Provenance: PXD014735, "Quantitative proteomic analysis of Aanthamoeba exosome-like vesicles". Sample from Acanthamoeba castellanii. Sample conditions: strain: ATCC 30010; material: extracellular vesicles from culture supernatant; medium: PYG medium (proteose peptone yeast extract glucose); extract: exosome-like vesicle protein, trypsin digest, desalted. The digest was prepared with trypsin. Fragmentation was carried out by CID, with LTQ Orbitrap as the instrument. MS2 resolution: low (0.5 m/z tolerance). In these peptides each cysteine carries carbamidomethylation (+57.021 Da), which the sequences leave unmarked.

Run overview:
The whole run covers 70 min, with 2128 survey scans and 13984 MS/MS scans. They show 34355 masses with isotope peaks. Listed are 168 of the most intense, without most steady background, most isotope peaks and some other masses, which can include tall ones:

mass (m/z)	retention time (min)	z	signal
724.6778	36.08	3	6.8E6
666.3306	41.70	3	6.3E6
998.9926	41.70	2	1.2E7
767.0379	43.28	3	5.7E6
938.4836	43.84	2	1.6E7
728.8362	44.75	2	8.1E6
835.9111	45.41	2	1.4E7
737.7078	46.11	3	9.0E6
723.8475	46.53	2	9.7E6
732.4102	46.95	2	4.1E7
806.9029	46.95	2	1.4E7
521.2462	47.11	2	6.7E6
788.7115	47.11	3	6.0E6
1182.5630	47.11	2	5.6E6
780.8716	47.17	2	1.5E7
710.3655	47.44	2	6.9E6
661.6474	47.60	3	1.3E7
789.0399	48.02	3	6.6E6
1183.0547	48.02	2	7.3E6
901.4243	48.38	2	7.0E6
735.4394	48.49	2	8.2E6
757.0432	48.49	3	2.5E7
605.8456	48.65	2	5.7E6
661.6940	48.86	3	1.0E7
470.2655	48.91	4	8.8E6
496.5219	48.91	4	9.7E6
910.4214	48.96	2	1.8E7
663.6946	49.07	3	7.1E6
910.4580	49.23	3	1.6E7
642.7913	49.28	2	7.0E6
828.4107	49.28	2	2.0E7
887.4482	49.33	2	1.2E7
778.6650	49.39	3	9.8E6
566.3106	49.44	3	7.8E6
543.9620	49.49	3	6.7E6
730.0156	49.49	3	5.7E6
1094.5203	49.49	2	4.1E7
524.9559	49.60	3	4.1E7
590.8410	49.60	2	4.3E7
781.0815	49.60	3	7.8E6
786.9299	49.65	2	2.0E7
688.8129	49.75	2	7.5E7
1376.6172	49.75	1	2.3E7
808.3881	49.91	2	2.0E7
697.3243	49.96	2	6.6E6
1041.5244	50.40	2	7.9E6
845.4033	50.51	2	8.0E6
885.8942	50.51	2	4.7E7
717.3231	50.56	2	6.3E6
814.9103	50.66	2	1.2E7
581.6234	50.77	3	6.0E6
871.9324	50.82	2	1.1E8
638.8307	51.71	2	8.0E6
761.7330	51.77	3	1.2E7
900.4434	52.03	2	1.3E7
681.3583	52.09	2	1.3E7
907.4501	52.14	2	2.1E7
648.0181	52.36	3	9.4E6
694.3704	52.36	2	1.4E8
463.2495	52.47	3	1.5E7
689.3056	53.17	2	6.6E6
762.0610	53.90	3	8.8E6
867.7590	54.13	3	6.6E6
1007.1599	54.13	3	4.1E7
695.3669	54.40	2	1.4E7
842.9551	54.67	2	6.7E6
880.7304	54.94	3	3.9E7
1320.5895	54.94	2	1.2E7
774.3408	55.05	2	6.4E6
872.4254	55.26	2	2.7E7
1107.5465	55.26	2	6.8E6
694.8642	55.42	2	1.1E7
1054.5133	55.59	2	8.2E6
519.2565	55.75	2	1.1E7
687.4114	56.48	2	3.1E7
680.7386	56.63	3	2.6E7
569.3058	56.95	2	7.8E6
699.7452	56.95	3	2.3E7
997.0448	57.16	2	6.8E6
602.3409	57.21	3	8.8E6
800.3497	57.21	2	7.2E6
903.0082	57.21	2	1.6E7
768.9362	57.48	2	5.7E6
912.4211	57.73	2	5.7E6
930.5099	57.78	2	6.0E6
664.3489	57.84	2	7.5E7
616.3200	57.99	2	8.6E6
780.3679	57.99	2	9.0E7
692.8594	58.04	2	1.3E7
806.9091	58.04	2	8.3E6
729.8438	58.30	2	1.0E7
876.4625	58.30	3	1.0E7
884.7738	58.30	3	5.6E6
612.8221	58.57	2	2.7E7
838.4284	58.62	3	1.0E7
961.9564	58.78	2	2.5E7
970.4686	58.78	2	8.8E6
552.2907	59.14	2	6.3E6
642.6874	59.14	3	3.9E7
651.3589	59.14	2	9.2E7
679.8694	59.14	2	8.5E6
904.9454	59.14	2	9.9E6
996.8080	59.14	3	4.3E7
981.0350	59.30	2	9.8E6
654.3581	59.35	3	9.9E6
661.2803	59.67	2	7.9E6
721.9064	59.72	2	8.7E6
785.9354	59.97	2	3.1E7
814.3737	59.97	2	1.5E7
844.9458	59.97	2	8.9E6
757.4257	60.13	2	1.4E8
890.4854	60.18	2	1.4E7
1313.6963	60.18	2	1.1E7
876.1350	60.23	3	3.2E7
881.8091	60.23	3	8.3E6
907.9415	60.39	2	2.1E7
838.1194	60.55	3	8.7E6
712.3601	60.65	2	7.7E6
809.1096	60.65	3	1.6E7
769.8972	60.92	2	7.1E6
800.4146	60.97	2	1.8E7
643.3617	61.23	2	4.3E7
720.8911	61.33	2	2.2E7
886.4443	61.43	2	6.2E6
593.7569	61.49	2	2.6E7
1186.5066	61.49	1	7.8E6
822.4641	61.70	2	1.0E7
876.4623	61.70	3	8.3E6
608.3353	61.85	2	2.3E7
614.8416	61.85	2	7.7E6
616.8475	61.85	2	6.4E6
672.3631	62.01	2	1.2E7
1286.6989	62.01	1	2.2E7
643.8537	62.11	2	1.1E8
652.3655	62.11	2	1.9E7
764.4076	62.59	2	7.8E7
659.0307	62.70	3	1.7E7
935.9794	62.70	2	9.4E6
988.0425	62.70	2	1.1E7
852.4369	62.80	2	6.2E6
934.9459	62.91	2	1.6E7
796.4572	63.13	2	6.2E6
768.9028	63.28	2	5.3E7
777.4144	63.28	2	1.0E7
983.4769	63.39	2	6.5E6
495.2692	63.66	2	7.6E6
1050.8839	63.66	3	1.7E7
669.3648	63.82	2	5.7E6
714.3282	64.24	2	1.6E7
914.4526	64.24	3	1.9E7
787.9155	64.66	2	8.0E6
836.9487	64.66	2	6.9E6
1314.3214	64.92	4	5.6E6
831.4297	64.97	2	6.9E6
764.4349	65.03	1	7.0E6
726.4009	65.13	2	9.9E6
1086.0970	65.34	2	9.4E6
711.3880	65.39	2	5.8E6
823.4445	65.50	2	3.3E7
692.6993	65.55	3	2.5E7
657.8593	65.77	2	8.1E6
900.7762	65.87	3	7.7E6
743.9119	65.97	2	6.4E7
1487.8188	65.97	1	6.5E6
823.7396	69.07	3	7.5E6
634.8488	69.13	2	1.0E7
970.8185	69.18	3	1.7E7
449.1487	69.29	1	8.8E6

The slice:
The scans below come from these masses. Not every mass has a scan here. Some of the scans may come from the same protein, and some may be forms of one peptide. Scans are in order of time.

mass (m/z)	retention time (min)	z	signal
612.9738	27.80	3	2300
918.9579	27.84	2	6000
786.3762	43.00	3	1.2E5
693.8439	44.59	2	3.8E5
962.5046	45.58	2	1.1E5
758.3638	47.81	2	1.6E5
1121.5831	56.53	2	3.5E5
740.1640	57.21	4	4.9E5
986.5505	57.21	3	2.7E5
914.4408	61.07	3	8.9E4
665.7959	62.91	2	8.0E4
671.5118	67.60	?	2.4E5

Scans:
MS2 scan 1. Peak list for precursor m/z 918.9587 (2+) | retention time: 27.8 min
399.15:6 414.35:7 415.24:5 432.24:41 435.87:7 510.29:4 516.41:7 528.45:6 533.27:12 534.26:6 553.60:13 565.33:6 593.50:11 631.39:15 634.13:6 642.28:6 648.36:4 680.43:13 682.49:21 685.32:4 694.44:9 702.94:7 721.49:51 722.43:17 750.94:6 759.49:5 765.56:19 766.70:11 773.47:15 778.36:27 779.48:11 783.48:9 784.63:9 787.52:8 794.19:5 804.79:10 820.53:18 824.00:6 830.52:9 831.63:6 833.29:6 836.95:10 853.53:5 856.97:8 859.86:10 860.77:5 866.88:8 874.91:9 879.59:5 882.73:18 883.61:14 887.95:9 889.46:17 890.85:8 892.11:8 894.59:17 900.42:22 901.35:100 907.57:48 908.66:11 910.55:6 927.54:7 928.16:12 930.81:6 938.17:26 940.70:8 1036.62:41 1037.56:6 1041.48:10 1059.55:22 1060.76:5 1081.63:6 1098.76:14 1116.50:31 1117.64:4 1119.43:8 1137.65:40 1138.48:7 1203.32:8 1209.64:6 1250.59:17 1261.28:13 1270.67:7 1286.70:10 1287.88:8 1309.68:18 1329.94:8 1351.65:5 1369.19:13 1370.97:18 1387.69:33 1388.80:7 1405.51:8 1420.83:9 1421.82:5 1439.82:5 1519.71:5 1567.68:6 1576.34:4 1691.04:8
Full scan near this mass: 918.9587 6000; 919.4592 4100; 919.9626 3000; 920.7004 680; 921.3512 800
Top candidate: VTVVETATEEGSTTPTSK
ID confidence: 0.99
From: DUF4139 domain-containing protein (ACA1_095710, L8GL46)
Marked peaks:
ion	m/z
b4	399.15
y4-H2O	414.35
y4	432.24
b5-H2O	510.29
y5-NH3	516.41
b5	528.45
y5	533.27
y5 M+1	534.26
b7-H2O	682.49
y7	721.49
y7 M+1	722.43
a8	773.47
y8	778.36
y8 M+1	779.48
b8-H2O	783.48
y9-H2O	889.46
y9	907.57
y9 M+1	908.66
y10	1036.62
y10 M+1	1037.56
b10-H2O	1041.48
b10	1059.55
b11	1116.50
b11 M+1	1117.64
y11	1137.65
y11 M+1	1138.48
b13-H2O	1286.70
b13-H2O M+1	1287.88
y13	1309.68
b14-H2O	1387.69
b14-H2O M+1	1388.80
y15-H2O	1519.71
b17	1691.04

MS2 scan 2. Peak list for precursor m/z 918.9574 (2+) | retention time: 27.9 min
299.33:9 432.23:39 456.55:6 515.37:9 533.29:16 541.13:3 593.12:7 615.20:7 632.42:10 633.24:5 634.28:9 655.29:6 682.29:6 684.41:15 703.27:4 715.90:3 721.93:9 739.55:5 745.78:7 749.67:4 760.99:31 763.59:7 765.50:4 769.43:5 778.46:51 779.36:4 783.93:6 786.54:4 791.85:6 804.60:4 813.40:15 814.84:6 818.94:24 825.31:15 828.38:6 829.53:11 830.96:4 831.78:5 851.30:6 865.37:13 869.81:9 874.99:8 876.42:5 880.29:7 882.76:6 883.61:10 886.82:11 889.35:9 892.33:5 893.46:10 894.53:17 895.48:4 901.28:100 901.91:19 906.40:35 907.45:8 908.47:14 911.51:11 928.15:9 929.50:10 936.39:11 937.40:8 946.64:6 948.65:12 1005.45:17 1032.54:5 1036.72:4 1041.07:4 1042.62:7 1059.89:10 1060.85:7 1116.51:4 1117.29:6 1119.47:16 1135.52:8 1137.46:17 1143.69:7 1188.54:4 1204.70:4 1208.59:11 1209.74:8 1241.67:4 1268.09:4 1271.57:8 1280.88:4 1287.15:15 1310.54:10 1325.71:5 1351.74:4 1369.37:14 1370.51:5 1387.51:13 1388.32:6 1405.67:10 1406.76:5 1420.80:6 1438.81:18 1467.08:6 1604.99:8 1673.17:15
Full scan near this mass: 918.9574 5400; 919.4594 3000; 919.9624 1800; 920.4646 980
The same precursor as scan 1 and at about the same time. Shared peaks include that scan's b11, y4, y5, y8, y9 and y11.
Top candidate: VTVVETATEEGSTTPTSK
ID confidence: 0.99
From: DUF4139 domain-containing protein (ACA1_095710, L8GL46)
Marked peaks:
ion	m/z
y4	432.23
y5-H2O	515.37
y5	533.29
y6	634.28
y13(2+)	655.29
b7-H2O	682.29
y15(2+)	769.43
y8	778.46
y8 M+1	779.36
y16(2+)	818.94
y9-H2O	889.35
y9	907.45
b11	1116.51
y11-H2O	1119.47
y11	1137.46
y12	1208.59
y12 M+1	1209.74
b14	1405.67
b14 M+1	1406.76
y14	1438.81

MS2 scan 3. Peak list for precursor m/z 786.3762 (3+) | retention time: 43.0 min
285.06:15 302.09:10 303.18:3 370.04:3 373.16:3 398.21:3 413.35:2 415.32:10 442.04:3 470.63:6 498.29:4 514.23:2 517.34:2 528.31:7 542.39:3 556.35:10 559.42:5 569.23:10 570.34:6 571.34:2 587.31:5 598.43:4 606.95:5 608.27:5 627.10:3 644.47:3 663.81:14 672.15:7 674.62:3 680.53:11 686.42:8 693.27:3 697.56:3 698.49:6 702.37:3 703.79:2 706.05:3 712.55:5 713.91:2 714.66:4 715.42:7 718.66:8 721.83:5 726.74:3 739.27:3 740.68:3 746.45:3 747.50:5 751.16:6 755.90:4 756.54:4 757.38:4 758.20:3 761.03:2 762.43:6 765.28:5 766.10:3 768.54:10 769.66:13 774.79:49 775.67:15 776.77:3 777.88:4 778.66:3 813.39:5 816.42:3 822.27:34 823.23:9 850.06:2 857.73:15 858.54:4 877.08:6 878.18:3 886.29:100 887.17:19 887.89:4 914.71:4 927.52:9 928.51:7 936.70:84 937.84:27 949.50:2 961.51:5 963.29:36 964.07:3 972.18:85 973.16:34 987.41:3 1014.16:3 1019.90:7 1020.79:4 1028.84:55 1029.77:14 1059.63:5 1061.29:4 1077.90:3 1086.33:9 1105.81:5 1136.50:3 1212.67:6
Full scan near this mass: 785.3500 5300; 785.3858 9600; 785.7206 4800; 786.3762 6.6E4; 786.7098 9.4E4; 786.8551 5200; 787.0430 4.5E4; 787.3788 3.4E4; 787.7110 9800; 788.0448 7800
Top candidate: WDIATGASETLTGNGHSNQIQ[+0.9840]R
ID confidence: 0.40
Close rivals: WDIATGASETLTGNGHSN[+0.9840]QIQR (confidence 0.25); WDIATGASETLTGNGHSNQ[+0.9840]IQR (confidence 0.15); WDIATGASETLTGN[+0.9840]GHSNQIQR (confidence 0.10)
From: WD repeatcontaining protein 1, putative (ACA1_301260, L8H0Y0)
Marked peaks for the first candidate:
ion	m/z
b2	302.09
b3	415.32
y10(2+)	556.35
b5-H2O	569.23
b5	587.31
y12(2+)	663.81
y20(3+)	686.42
b7	715.42
y6	746.45
y14-H2O(2+)	769.66
y15(2+)	822.27
y16(2+)	857.73
y17(2+)	886.29
y18-H2O(2+)	927.52
y18(2+)	936.70
y19(2+)	972.18
y20(2+)	1028.84
y21(2+)	1086.33
y11	1212.67

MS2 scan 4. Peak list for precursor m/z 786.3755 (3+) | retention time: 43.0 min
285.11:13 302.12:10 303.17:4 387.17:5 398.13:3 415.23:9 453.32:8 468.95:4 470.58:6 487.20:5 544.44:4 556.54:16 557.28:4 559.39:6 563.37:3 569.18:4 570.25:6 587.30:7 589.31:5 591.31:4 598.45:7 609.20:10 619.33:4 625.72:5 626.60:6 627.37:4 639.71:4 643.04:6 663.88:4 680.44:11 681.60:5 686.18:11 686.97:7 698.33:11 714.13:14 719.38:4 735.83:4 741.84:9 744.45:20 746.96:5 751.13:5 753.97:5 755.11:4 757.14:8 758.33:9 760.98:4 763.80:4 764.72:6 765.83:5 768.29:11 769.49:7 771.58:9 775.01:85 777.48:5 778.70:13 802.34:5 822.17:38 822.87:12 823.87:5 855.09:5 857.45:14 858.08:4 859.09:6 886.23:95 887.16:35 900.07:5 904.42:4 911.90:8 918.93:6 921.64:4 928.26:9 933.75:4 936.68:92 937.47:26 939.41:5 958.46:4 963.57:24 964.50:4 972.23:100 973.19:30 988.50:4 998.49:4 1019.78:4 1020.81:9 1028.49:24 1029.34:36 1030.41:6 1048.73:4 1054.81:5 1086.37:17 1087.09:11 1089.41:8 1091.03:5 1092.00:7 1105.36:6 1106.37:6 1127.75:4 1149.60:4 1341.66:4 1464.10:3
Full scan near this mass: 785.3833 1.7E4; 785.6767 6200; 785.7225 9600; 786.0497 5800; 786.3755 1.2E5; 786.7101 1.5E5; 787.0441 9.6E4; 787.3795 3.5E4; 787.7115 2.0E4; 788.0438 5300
Top candidate: WDIATGASETLTGN[+0.9840]GHSNQIQR
ID confidence: 0.90
From: WD repeatcontaining protein 1, putative (ACA1_301260, L8H0Y0)
Marked peaks:
ion	m/z
y2-H2O or b2-NH3	285.11
b2	302.12
a3	387.17
b3	415.23
y4	544.44
y10(2+)	556.54
b5	587.30
y20(3+)	686.18
y13(2+)	714.13
y14(2+)	778.70
b8	802.34
y15(2+)	822.17
y16(2+)	857.45
y17(2+)	886.23
y18(2+)	936.68
y8	939.41
y19(2+)	972.23
y21(2+)	1086.37
b21(2+)	1092.00

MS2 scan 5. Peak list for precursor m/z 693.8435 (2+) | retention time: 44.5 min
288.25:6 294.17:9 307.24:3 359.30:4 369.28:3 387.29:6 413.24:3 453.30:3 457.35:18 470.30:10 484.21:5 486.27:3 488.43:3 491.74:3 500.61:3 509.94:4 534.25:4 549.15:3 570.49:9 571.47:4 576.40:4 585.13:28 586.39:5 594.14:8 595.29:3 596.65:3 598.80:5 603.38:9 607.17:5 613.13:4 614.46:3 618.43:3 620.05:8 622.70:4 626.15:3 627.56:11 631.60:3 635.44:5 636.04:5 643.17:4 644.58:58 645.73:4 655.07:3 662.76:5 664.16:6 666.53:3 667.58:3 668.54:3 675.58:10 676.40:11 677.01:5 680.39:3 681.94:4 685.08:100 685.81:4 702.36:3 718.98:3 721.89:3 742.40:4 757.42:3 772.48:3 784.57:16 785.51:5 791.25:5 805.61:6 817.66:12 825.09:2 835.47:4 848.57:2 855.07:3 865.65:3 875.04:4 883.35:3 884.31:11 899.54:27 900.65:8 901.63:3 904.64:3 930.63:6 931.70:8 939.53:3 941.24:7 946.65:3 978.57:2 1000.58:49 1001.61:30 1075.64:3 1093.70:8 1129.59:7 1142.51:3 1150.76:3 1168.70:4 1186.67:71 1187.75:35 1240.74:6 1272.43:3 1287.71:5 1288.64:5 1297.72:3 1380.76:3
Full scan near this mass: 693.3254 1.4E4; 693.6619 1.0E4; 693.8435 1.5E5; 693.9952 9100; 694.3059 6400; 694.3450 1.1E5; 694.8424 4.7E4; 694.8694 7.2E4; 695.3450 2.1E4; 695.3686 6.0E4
Top candidate: VTGETDVDLYFK
ID confidence: 0.99
From: DUF4139 domain-containing protein (ACA1_095710, L8GL46)
Marked peaks:
ion	m/z
y2	294.17
a4	359.30
b4-H2O	369.28
b4	387.29
y3	457.35
b5-H2O	470.30
b5	488.43
y4	570.49
y4 M+1	571.47
b6	603.38
y11(2+)	644.58
p-H2O(2+)	685.08
b7	702.36
y6	784.57
y6 M+1	785.51
y7	899.54
y7 M+1	900.65
b9	930.63
y8	1000.58
y8 M+1	1001.61
b10-H2O	1075.64
b10	1093.70
y9	1129.59
y10-H2O	1168.70
y10	1186.67
y10 M+1	1187.75
b11	1240.74
y11	1287.71
y11 M+1	1288.64

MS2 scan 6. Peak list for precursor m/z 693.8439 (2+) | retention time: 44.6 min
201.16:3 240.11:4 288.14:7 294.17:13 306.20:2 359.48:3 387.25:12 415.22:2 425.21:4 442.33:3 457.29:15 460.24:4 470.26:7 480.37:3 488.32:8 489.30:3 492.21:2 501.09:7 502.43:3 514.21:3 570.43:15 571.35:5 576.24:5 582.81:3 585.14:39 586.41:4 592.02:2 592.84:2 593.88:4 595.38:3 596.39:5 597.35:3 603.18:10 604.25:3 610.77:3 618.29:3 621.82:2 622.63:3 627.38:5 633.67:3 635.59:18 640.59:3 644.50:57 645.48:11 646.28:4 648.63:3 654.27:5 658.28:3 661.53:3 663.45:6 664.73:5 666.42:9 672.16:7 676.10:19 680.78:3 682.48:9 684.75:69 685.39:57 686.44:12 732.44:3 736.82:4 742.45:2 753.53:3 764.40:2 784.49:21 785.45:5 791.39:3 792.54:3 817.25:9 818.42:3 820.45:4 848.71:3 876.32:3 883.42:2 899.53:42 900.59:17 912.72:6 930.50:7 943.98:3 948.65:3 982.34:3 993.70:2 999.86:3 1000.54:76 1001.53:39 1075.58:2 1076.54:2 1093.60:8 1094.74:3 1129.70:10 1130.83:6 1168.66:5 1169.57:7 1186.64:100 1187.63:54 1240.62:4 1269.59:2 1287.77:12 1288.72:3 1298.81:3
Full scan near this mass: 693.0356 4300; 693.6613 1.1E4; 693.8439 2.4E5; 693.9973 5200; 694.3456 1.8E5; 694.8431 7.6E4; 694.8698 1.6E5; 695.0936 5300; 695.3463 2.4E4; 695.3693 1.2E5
Same precursor as scan 5 and at about the same time. The peaks in common include that scan's y4, y6, y7, y8, y9, y10, y11 and y11(2+).
Top candidate: VTGETDVDLYFK
ID confidence: 0.99
From: DUF4139 domain-containing protein (ACA1_095710, L8GL46)
Marked peaks:
ion	m/z
b2	201.16
b3-H2O	240.11
y2	294.17
b4	387.25
y3	457.29
a5	460.24
b5-H2O	470.26
b5	488.32
b5 M+1	489.30
y4	570.43
y4 M+1	571.35
b6	603.18
b6 M+1	604.25
y11-H2O(2+)	635.59
y11(2+)	644.50
p-H2O(2+)	684.75
y6	784.49
y6 M+1	785.45
y7	899.53
y7 M+1	900.59
b9	930.50
y8	1000.54
y8 M+1	1001.53
b10-H2O	1075.58
b10	1093.60
b10 M+1	1094.74
y9	1129.70
y9 M+1	1130.83
y10-H2O	1168.66
y10-NH3	1169.57
y10	1186.64
y10 M+1	1187.63
b11	1240.62
y11-H2O	1269.59
y11	1287.77
y11 M+1	1288.72

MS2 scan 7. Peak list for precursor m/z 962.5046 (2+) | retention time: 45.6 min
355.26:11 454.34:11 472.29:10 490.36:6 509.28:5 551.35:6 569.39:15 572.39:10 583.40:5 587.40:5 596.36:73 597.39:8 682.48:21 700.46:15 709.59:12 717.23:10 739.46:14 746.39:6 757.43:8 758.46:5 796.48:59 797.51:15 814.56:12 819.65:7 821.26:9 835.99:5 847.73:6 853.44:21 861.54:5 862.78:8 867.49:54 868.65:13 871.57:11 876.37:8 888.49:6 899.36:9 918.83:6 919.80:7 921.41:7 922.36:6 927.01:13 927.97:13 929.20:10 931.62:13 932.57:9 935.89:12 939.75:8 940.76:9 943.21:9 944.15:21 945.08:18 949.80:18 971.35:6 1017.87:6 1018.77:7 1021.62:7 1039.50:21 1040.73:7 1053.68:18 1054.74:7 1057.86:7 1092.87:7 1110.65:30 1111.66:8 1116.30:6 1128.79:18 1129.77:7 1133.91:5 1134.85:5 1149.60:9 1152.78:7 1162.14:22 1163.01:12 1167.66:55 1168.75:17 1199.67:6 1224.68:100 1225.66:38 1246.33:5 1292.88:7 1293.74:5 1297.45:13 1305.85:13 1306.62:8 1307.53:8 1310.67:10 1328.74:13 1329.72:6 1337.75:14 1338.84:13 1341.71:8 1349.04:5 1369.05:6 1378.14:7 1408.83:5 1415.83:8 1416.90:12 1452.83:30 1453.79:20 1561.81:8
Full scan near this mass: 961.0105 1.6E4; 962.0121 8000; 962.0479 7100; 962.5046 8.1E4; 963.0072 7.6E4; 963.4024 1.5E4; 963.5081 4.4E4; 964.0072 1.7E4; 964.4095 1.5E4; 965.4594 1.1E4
Top candidate: SLTAVDIGGGSVASISYQAK
ID confidence: 0.99
From: DUF4139 domain-containing protein (ACA1_095710, L8GL46)
Marked peaks:
ion	m/z
b4-H2O	355.26
b5-H2O	454.34
b5	472.29
y4	509.28
b6-H2O	569.39
b6	587.40
y5	596.36
y5 M+1	597.39
b7-H2O	682.48
b7	700.46
y6	709.59
b8-H2O	739.46
b8	757.43
b8 M+1	758.46
y7	796.48
y7 M+1	797.51
b9	814.56
b10-H2O or y18-H2O(2+)	853.44
y8	867.49
y8 M+1	868.65
b10	871.57
b12-H2O	1039.50
y10	1053.68
y10 M+1	1054.74
y11	1110.65
b13	1128.79
b13 M+1	1129.77
y12-H2O	1149.60
y12	1167.66
y12 M+1	1168.75
y13	1224.68
y13 M+1	1225.66
b15-H2O	1310.67
b15	1328.74
b15 M+1	1329.72
y14	1337.75
y14 M+1	1338.84
b16	1415.83
y15	1452.83
y15 M+1	1453.79

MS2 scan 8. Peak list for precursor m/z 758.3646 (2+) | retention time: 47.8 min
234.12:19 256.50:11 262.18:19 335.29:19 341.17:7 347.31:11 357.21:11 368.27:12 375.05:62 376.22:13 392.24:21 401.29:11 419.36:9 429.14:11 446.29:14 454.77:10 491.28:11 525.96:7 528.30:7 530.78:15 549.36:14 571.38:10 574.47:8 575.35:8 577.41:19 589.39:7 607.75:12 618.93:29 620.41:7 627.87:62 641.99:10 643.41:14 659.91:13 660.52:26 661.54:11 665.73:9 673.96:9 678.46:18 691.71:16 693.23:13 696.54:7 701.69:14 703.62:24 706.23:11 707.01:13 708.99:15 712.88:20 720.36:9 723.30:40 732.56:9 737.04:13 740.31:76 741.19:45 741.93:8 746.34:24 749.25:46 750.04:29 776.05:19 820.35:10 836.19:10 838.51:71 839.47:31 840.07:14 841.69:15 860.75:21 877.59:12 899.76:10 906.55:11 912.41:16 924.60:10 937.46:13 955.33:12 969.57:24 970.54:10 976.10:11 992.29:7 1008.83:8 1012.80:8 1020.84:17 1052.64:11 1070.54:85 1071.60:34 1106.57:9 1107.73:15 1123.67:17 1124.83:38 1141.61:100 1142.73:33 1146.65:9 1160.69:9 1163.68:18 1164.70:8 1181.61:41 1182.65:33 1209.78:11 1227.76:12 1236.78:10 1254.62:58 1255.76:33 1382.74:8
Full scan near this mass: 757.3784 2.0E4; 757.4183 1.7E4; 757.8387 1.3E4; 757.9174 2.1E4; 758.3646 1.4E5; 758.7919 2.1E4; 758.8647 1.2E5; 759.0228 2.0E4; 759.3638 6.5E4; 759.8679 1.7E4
Top candidate: NFIATMDMTVGSTK
ID confidence: 0.99
From: Aldo/keto reductase (ACA1_328770, L8GQZ7)
Marked peaks:
ion	m/z
a2	234.12
b2	262.18
y3	335.29
a3	347.31
b3-H2O	357.21
y4	392.24
b4	446.29
y5	491.28
y11(2+)	571.38
y12(2+)	627.87
b6	678.46
y7	723.30
p-H2O(2+)	749.25
y8	838.51
y8 M+1	839.47
b8	924.60
y9	969.57
y9 M+1	970.54
y10	1070.54
y10 M+1	1071.60
b10-H2O	1106.57
y11	1141.61
y11 M+1	1142.73
b11-H2O	1163.68
b11-H2O M+1	1164.70
b11	1181.61
b11 M+1	1182.65
y12	1254.62
y12 M+1	1255.76

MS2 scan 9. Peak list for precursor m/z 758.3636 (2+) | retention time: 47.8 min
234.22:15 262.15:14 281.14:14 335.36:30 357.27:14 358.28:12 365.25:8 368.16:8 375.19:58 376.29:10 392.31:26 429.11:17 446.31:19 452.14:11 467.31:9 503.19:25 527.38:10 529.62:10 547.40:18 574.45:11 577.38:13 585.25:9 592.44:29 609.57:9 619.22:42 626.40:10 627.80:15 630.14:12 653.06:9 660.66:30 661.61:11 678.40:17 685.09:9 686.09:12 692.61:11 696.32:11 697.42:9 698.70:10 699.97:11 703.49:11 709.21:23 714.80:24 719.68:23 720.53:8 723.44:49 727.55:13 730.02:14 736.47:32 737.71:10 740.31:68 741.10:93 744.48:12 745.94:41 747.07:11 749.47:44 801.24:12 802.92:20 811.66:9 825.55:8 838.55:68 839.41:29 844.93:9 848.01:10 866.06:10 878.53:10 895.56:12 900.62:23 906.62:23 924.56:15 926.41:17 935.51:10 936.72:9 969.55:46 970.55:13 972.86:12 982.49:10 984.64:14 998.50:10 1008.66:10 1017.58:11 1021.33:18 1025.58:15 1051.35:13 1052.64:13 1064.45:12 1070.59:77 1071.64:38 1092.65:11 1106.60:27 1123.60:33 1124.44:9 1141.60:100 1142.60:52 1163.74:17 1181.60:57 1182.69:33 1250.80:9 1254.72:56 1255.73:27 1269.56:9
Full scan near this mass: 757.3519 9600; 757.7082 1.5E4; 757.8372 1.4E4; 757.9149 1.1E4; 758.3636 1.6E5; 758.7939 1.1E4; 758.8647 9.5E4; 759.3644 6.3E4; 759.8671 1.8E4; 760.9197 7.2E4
The same precursor as scan 8 and at about the same time. Recurring here: scan 8's y3, y4, y7, y8, y9, y10, y11 and y12.
Top candidate: NFIATMDMTVGSTK
ID confidence: 0.99
From: Aldo/keto reductase (ACA1_328770, L8GQZ7)
Marked peaks:
ion	m/z
a2	234.22
b2	262.15
y3	335.36
b3-H2O	357.27
b3	375.19
b3 M+1	376.29
y4	392.31
b4	446.31
b5	547.40
y6-H2O	574.45
y6	592.44
b6	678.40
y7	723.44
p-H2O(2+)	749.47
y8	838.55
y8 M+1	839.41
b8	924.56
y9	969.55
y9 M+1	970.55
b9	1025.58
y10	1070.59
y10 M+1	1071.64
b10-H2O	1106.60
y11	1141.60
y11 M+1	1142.60
b11	1181.60
b11 M+1	1182.69
y12	1254.72
y12 M+1	1255.73

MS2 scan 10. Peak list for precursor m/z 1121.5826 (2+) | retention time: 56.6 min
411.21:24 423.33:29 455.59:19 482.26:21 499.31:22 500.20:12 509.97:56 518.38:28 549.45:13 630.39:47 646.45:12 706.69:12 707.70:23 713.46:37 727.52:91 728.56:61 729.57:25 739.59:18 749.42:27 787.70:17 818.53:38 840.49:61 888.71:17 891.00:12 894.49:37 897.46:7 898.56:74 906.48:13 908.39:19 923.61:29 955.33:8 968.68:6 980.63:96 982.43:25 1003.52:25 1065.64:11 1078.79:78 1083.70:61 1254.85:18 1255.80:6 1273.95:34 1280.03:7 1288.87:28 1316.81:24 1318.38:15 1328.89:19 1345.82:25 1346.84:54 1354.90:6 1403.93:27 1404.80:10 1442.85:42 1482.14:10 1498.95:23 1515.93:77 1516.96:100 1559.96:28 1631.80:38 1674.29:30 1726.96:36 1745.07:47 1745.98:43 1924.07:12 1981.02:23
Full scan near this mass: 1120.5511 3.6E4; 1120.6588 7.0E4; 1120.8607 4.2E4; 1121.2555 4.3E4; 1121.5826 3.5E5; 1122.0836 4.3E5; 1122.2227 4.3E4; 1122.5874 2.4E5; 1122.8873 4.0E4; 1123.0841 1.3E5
Top candidate: no peptide assigned

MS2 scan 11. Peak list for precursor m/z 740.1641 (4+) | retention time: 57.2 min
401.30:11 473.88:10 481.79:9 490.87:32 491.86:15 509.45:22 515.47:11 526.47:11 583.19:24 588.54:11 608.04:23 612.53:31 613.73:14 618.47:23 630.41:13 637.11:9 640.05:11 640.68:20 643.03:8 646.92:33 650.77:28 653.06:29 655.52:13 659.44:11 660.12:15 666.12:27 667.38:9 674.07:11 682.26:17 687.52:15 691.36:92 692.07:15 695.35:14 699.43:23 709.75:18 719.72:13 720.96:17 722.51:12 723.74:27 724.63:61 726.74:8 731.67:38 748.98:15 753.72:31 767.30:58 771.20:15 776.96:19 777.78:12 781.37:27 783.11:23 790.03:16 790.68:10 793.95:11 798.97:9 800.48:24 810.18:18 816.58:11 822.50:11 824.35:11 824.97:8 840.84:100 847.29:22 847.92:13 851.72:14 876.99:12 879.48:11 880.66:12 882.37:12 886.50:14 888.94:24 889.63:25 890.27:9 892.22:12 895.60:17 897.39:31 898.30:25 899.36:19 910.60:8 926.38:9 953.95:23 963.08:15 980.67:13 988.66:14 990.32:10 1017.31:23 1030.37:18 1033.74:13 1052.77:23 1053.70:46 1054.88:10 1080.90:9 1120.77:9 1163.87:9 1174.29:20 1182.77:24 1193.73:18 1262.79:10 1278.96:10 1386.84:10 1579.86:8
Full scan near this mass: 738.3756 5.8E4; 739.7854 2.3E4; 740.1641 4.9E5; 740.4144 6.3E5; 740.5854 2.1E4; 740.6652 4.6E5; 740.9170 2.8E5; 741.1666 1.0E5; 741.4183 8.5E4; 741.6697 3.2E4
Top candidate: EIDRPAAQVALNWLAQKPGVTSPLVGAR
ID confidence: 0.99
From: Aldo/keto reductase (ACA1_328770, L8GQZ7)
Marked peaks:
ion	m/z
b9(2+)	490.87
y5	515.47
b10(2+)	526.47
y6	612.53
y6 M+1	613.73
b12(2+)	640.05
y14(2+)	691.36
y7	699.43
y8	800.48
b15(2+)	824.97
y16(2+)	840.84
y17(2+)	897.39
b9	980.67
b19(2+) or y20-H2O(2+)	1030.37
y11	1053.70
y11 M+1	1054.88
b24(2+) or b12	1278.96

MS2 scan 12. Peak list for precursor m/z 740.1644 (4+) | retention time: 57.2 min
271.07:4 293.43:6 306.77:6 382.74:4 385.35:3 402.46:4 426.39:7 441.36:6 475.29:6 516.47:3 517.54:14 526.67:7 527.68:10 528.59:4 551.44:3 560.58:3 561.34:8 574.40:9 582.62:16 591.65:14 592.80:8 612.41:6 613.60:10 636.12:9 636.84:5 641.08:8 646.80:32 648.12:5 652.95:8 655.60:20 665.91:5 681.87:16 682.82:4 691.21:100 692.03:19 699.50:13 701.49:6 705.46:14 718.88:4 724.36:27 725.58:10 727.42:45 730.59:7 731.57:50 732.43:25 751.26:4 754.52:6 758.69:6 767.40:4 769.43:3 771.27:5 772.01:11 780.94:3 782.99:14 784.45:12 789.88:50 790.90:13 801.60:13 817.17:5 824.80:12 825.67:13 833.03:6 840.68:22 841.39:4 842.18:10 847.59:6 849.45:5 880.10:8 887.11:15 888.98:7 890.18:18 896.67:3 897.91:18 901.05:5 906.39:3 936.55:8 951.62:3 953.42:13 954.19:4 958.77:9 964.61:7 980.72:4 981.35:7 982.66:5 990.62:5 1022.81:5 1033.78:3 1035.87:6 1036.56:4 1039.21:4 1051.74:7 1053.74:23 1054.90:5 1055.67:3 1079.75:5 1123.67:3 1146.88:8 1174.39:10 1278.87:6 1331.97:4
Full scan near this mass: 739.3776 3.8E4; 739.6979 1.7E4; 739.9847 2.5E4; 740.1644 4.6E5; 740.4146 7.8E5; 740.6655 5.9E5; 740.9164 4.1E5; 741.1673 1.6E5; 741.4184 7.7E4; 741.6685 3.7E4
Same precursor as scan 11 and at about the same time. Recurring here: scan 11's y6, y7, y11, y14(2+) and y16(2+).
Top candidate: EIDRPAAQVALNWLAQKPGVTSPLVGAR
ID confidence: 0.99
From: Aldo/keto reductase (ACA1_328770, L8GQZ7)
Marked peaks:
ion	m/z
y11(2+)	527.68
y12(2+)	591.65
y6	612.41
y13(2+)	655.60
y14(2+)	691.21
y7	699.50
b22(3+)	782.99
b14(2+)	789.88
y16(2+)	840.68
b16-H2O(2+) or b25-H2O(3+)	880.10
y17(2+)	897.91
b17(2+)	953.42
y20(2+)	1039.21
b10	1051.74
y11	1053.74
y11 M+1	1054.90
b20(2+)	1079.75
y23(2+)	1174.39

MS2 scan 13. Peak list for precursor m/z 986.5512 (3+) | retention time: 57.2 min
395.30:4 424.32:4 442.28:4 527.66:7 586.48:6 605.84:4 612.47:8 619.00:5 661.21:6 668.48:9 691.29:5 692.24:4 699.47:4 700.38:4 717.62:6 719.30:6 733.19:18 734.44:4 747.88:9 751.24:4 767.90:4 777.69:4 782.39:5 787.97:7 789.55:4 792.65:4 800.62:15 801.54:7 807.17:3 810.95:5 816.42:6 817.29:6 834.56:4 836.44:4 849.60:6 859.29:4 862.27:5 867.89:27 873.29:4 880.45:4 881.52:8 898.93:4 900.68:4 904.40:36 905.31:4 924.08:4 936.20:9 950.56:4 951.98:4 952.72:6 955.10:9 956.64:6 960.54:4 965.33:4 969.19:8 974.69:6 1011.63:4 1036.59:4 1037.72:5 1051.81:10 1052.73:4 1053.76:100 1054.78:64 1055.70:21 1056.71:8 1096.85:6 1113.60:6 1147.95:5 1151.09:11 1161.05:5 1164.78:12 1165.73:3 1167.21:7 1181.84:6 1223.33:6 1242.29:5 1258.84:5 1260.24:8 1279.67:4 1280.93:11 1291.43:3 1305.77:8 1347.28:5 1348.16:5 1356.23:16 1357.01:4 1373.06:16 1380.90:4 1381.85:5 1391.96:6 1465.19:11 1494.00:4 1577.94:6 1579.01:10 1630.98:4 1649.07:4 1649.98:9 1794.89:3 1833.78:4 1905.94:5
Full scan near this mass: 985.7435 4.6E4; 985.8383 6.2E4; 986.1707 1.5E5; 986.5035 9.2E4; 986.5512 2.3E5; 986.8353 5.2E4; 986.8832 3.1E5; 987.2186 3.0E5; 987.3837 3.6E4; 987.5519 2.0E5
The same neutral mass as scan 12, in a different charge state and at about the same time. Shared peaks include scan 12's b10, b14(2+), y6, y7 and y11.
Top candidate: EIDRPAAQVALNWLAQKPGVTSPLVGAR
ID confidence: 0.99
From: Aldo/keto reductase (ACA1_328770, L8GQZ7)
Marked peaks:
ion	m/z
y6	612.47
b18(3+)	668.48
y7	699.47
b13(2+)	733.19
y15(2+)	747.88
b14(2+)	789.55
y8	800.62
y8 M+1	801.54
y25(3+)	867.89
b8	881.52
y10	956.64
b10	1051.81
b10 M+1	1052.73
y11	1053.76
y11 M+1	1054.78
y12	1181.84
y14	1380.90
y15	1494.00
b14	1577.94
b15-H2O	1630.98
b15	1649.07

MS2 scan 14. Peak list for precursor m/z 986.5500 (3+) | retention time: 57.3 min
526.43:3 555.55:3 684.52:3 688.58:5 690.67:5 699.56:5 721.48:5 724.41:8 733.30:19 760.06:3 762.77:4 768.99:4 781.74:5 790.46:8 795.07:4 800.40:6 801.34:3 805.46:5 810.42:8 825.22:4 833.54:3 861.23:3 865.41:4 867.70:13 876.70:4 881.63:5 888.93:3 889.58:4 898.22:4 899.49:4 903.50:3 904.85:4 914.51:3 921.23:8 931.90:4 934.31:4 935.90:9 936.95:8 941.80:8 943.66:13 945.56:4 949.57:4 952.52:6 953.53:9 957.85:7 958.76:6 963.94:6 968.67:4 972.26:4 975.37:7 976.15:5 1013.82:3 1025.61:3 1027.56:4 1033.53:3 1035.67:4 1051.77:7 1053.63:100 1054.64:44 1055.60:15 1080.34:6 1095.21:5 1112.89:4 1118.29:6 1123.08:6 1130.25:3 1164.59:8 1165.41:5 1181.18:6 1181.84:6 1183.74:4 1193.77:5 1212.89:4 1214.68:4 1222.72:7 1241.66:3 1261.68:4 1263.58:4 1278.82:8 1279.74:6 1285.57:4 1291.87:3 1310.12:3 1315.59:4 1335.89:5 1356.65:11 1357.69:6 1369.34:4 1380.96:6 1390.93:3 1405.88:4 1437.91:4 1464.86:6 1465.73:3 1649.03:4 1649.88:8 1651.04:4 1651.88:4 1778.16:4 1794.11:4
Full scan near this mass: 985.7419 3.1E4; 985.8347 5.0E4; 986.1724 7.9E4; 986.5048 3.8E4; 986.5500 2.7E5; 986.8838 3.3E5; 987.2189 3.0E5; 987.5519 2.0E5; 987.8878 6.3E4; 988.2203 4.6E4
Same neutral mass as scan 11, in a different charge state and at about the same time. The peaks in common include scan 11's y7, y8 and y11.
Top candidate: EIDRPAAQVALNWLAQKPGVTSPLVGAR
ID confidence: 0.98
From: Aldo/keto reductase (ACA1_328770, L8GQZ7)
Marked peaks:
ion	m/z
y7	699.56
b13(2+)	733.30
y8	800.40
y8 M+1	801.34
y25(3+)	867.70
y9	899.49
y27(3+)	943.66
b10-H2O	1033.53
y11	1053.63
y11 M+1	1054.64
y12	1181.84
b12 or b24(2+)	1278.82
b26(2+)	1356.65
y14	1380.96
b13	1464.86
b13 M+1	1465.73
b15	1649.03
y17	1794.11

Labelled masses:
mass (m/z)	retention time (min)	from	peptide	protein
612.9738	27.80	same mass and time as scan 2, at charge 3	VTVVETATEEGSTTPTSK	DUF4139 domain-containing protein (L8GL46)
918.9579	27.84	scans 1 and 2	VTVVETATEEGSTTPTSK	DUF4139 domain-containing protein (L8GL46)
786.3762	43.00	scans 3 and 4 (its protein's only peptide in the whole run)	WDIATGASETLTGN[+0.9840]GHSNQIQR	WD repeatcontaining protein 1, putative (L8H0Y0) (rests on one peptide)
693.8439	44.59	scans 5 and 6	VTGETDVDLYFK	DUF4139 domain-containing protein (L8GL46)
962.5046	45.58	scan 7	SLTAVDIGGGSVASISYQAK	DUF4139 domain-containing protein (L8GL46)
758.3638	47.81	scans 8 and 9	NFIATMDMTVGSTK	Aldo/keto reductase (L8GQZ7)
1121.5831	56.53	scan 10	unassigned	-
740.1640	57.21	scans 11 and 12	EIDRPAAQVALNWLAQKPGVTSPLVGAR	Aldo/keto reductase (L8GQZ7)
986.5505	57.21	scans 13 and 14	EIDRPAAQVALNWLAQKPGVTSPLVGAR	Aldo/keto reductase (L8GQZ7)
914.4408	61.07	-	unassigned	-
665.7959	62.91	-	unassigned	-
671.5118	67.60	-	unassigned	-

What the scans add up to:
- Scans 1, 2, 5, 6 and 7: 3 peptides of DUF4139 domain-containing protein (ACA1_095710, L8GL46). These scans cover residues 23-34, 44-63 and 116-133 of its 695 residues.
- Scans 8, 9, 11, 12, 13 and 14: 2 peptides of Aldo/keto reductase (ACA1_328770, L8GQZ7). These scans cover residues 287-314 and 354-367 of its 374 residues.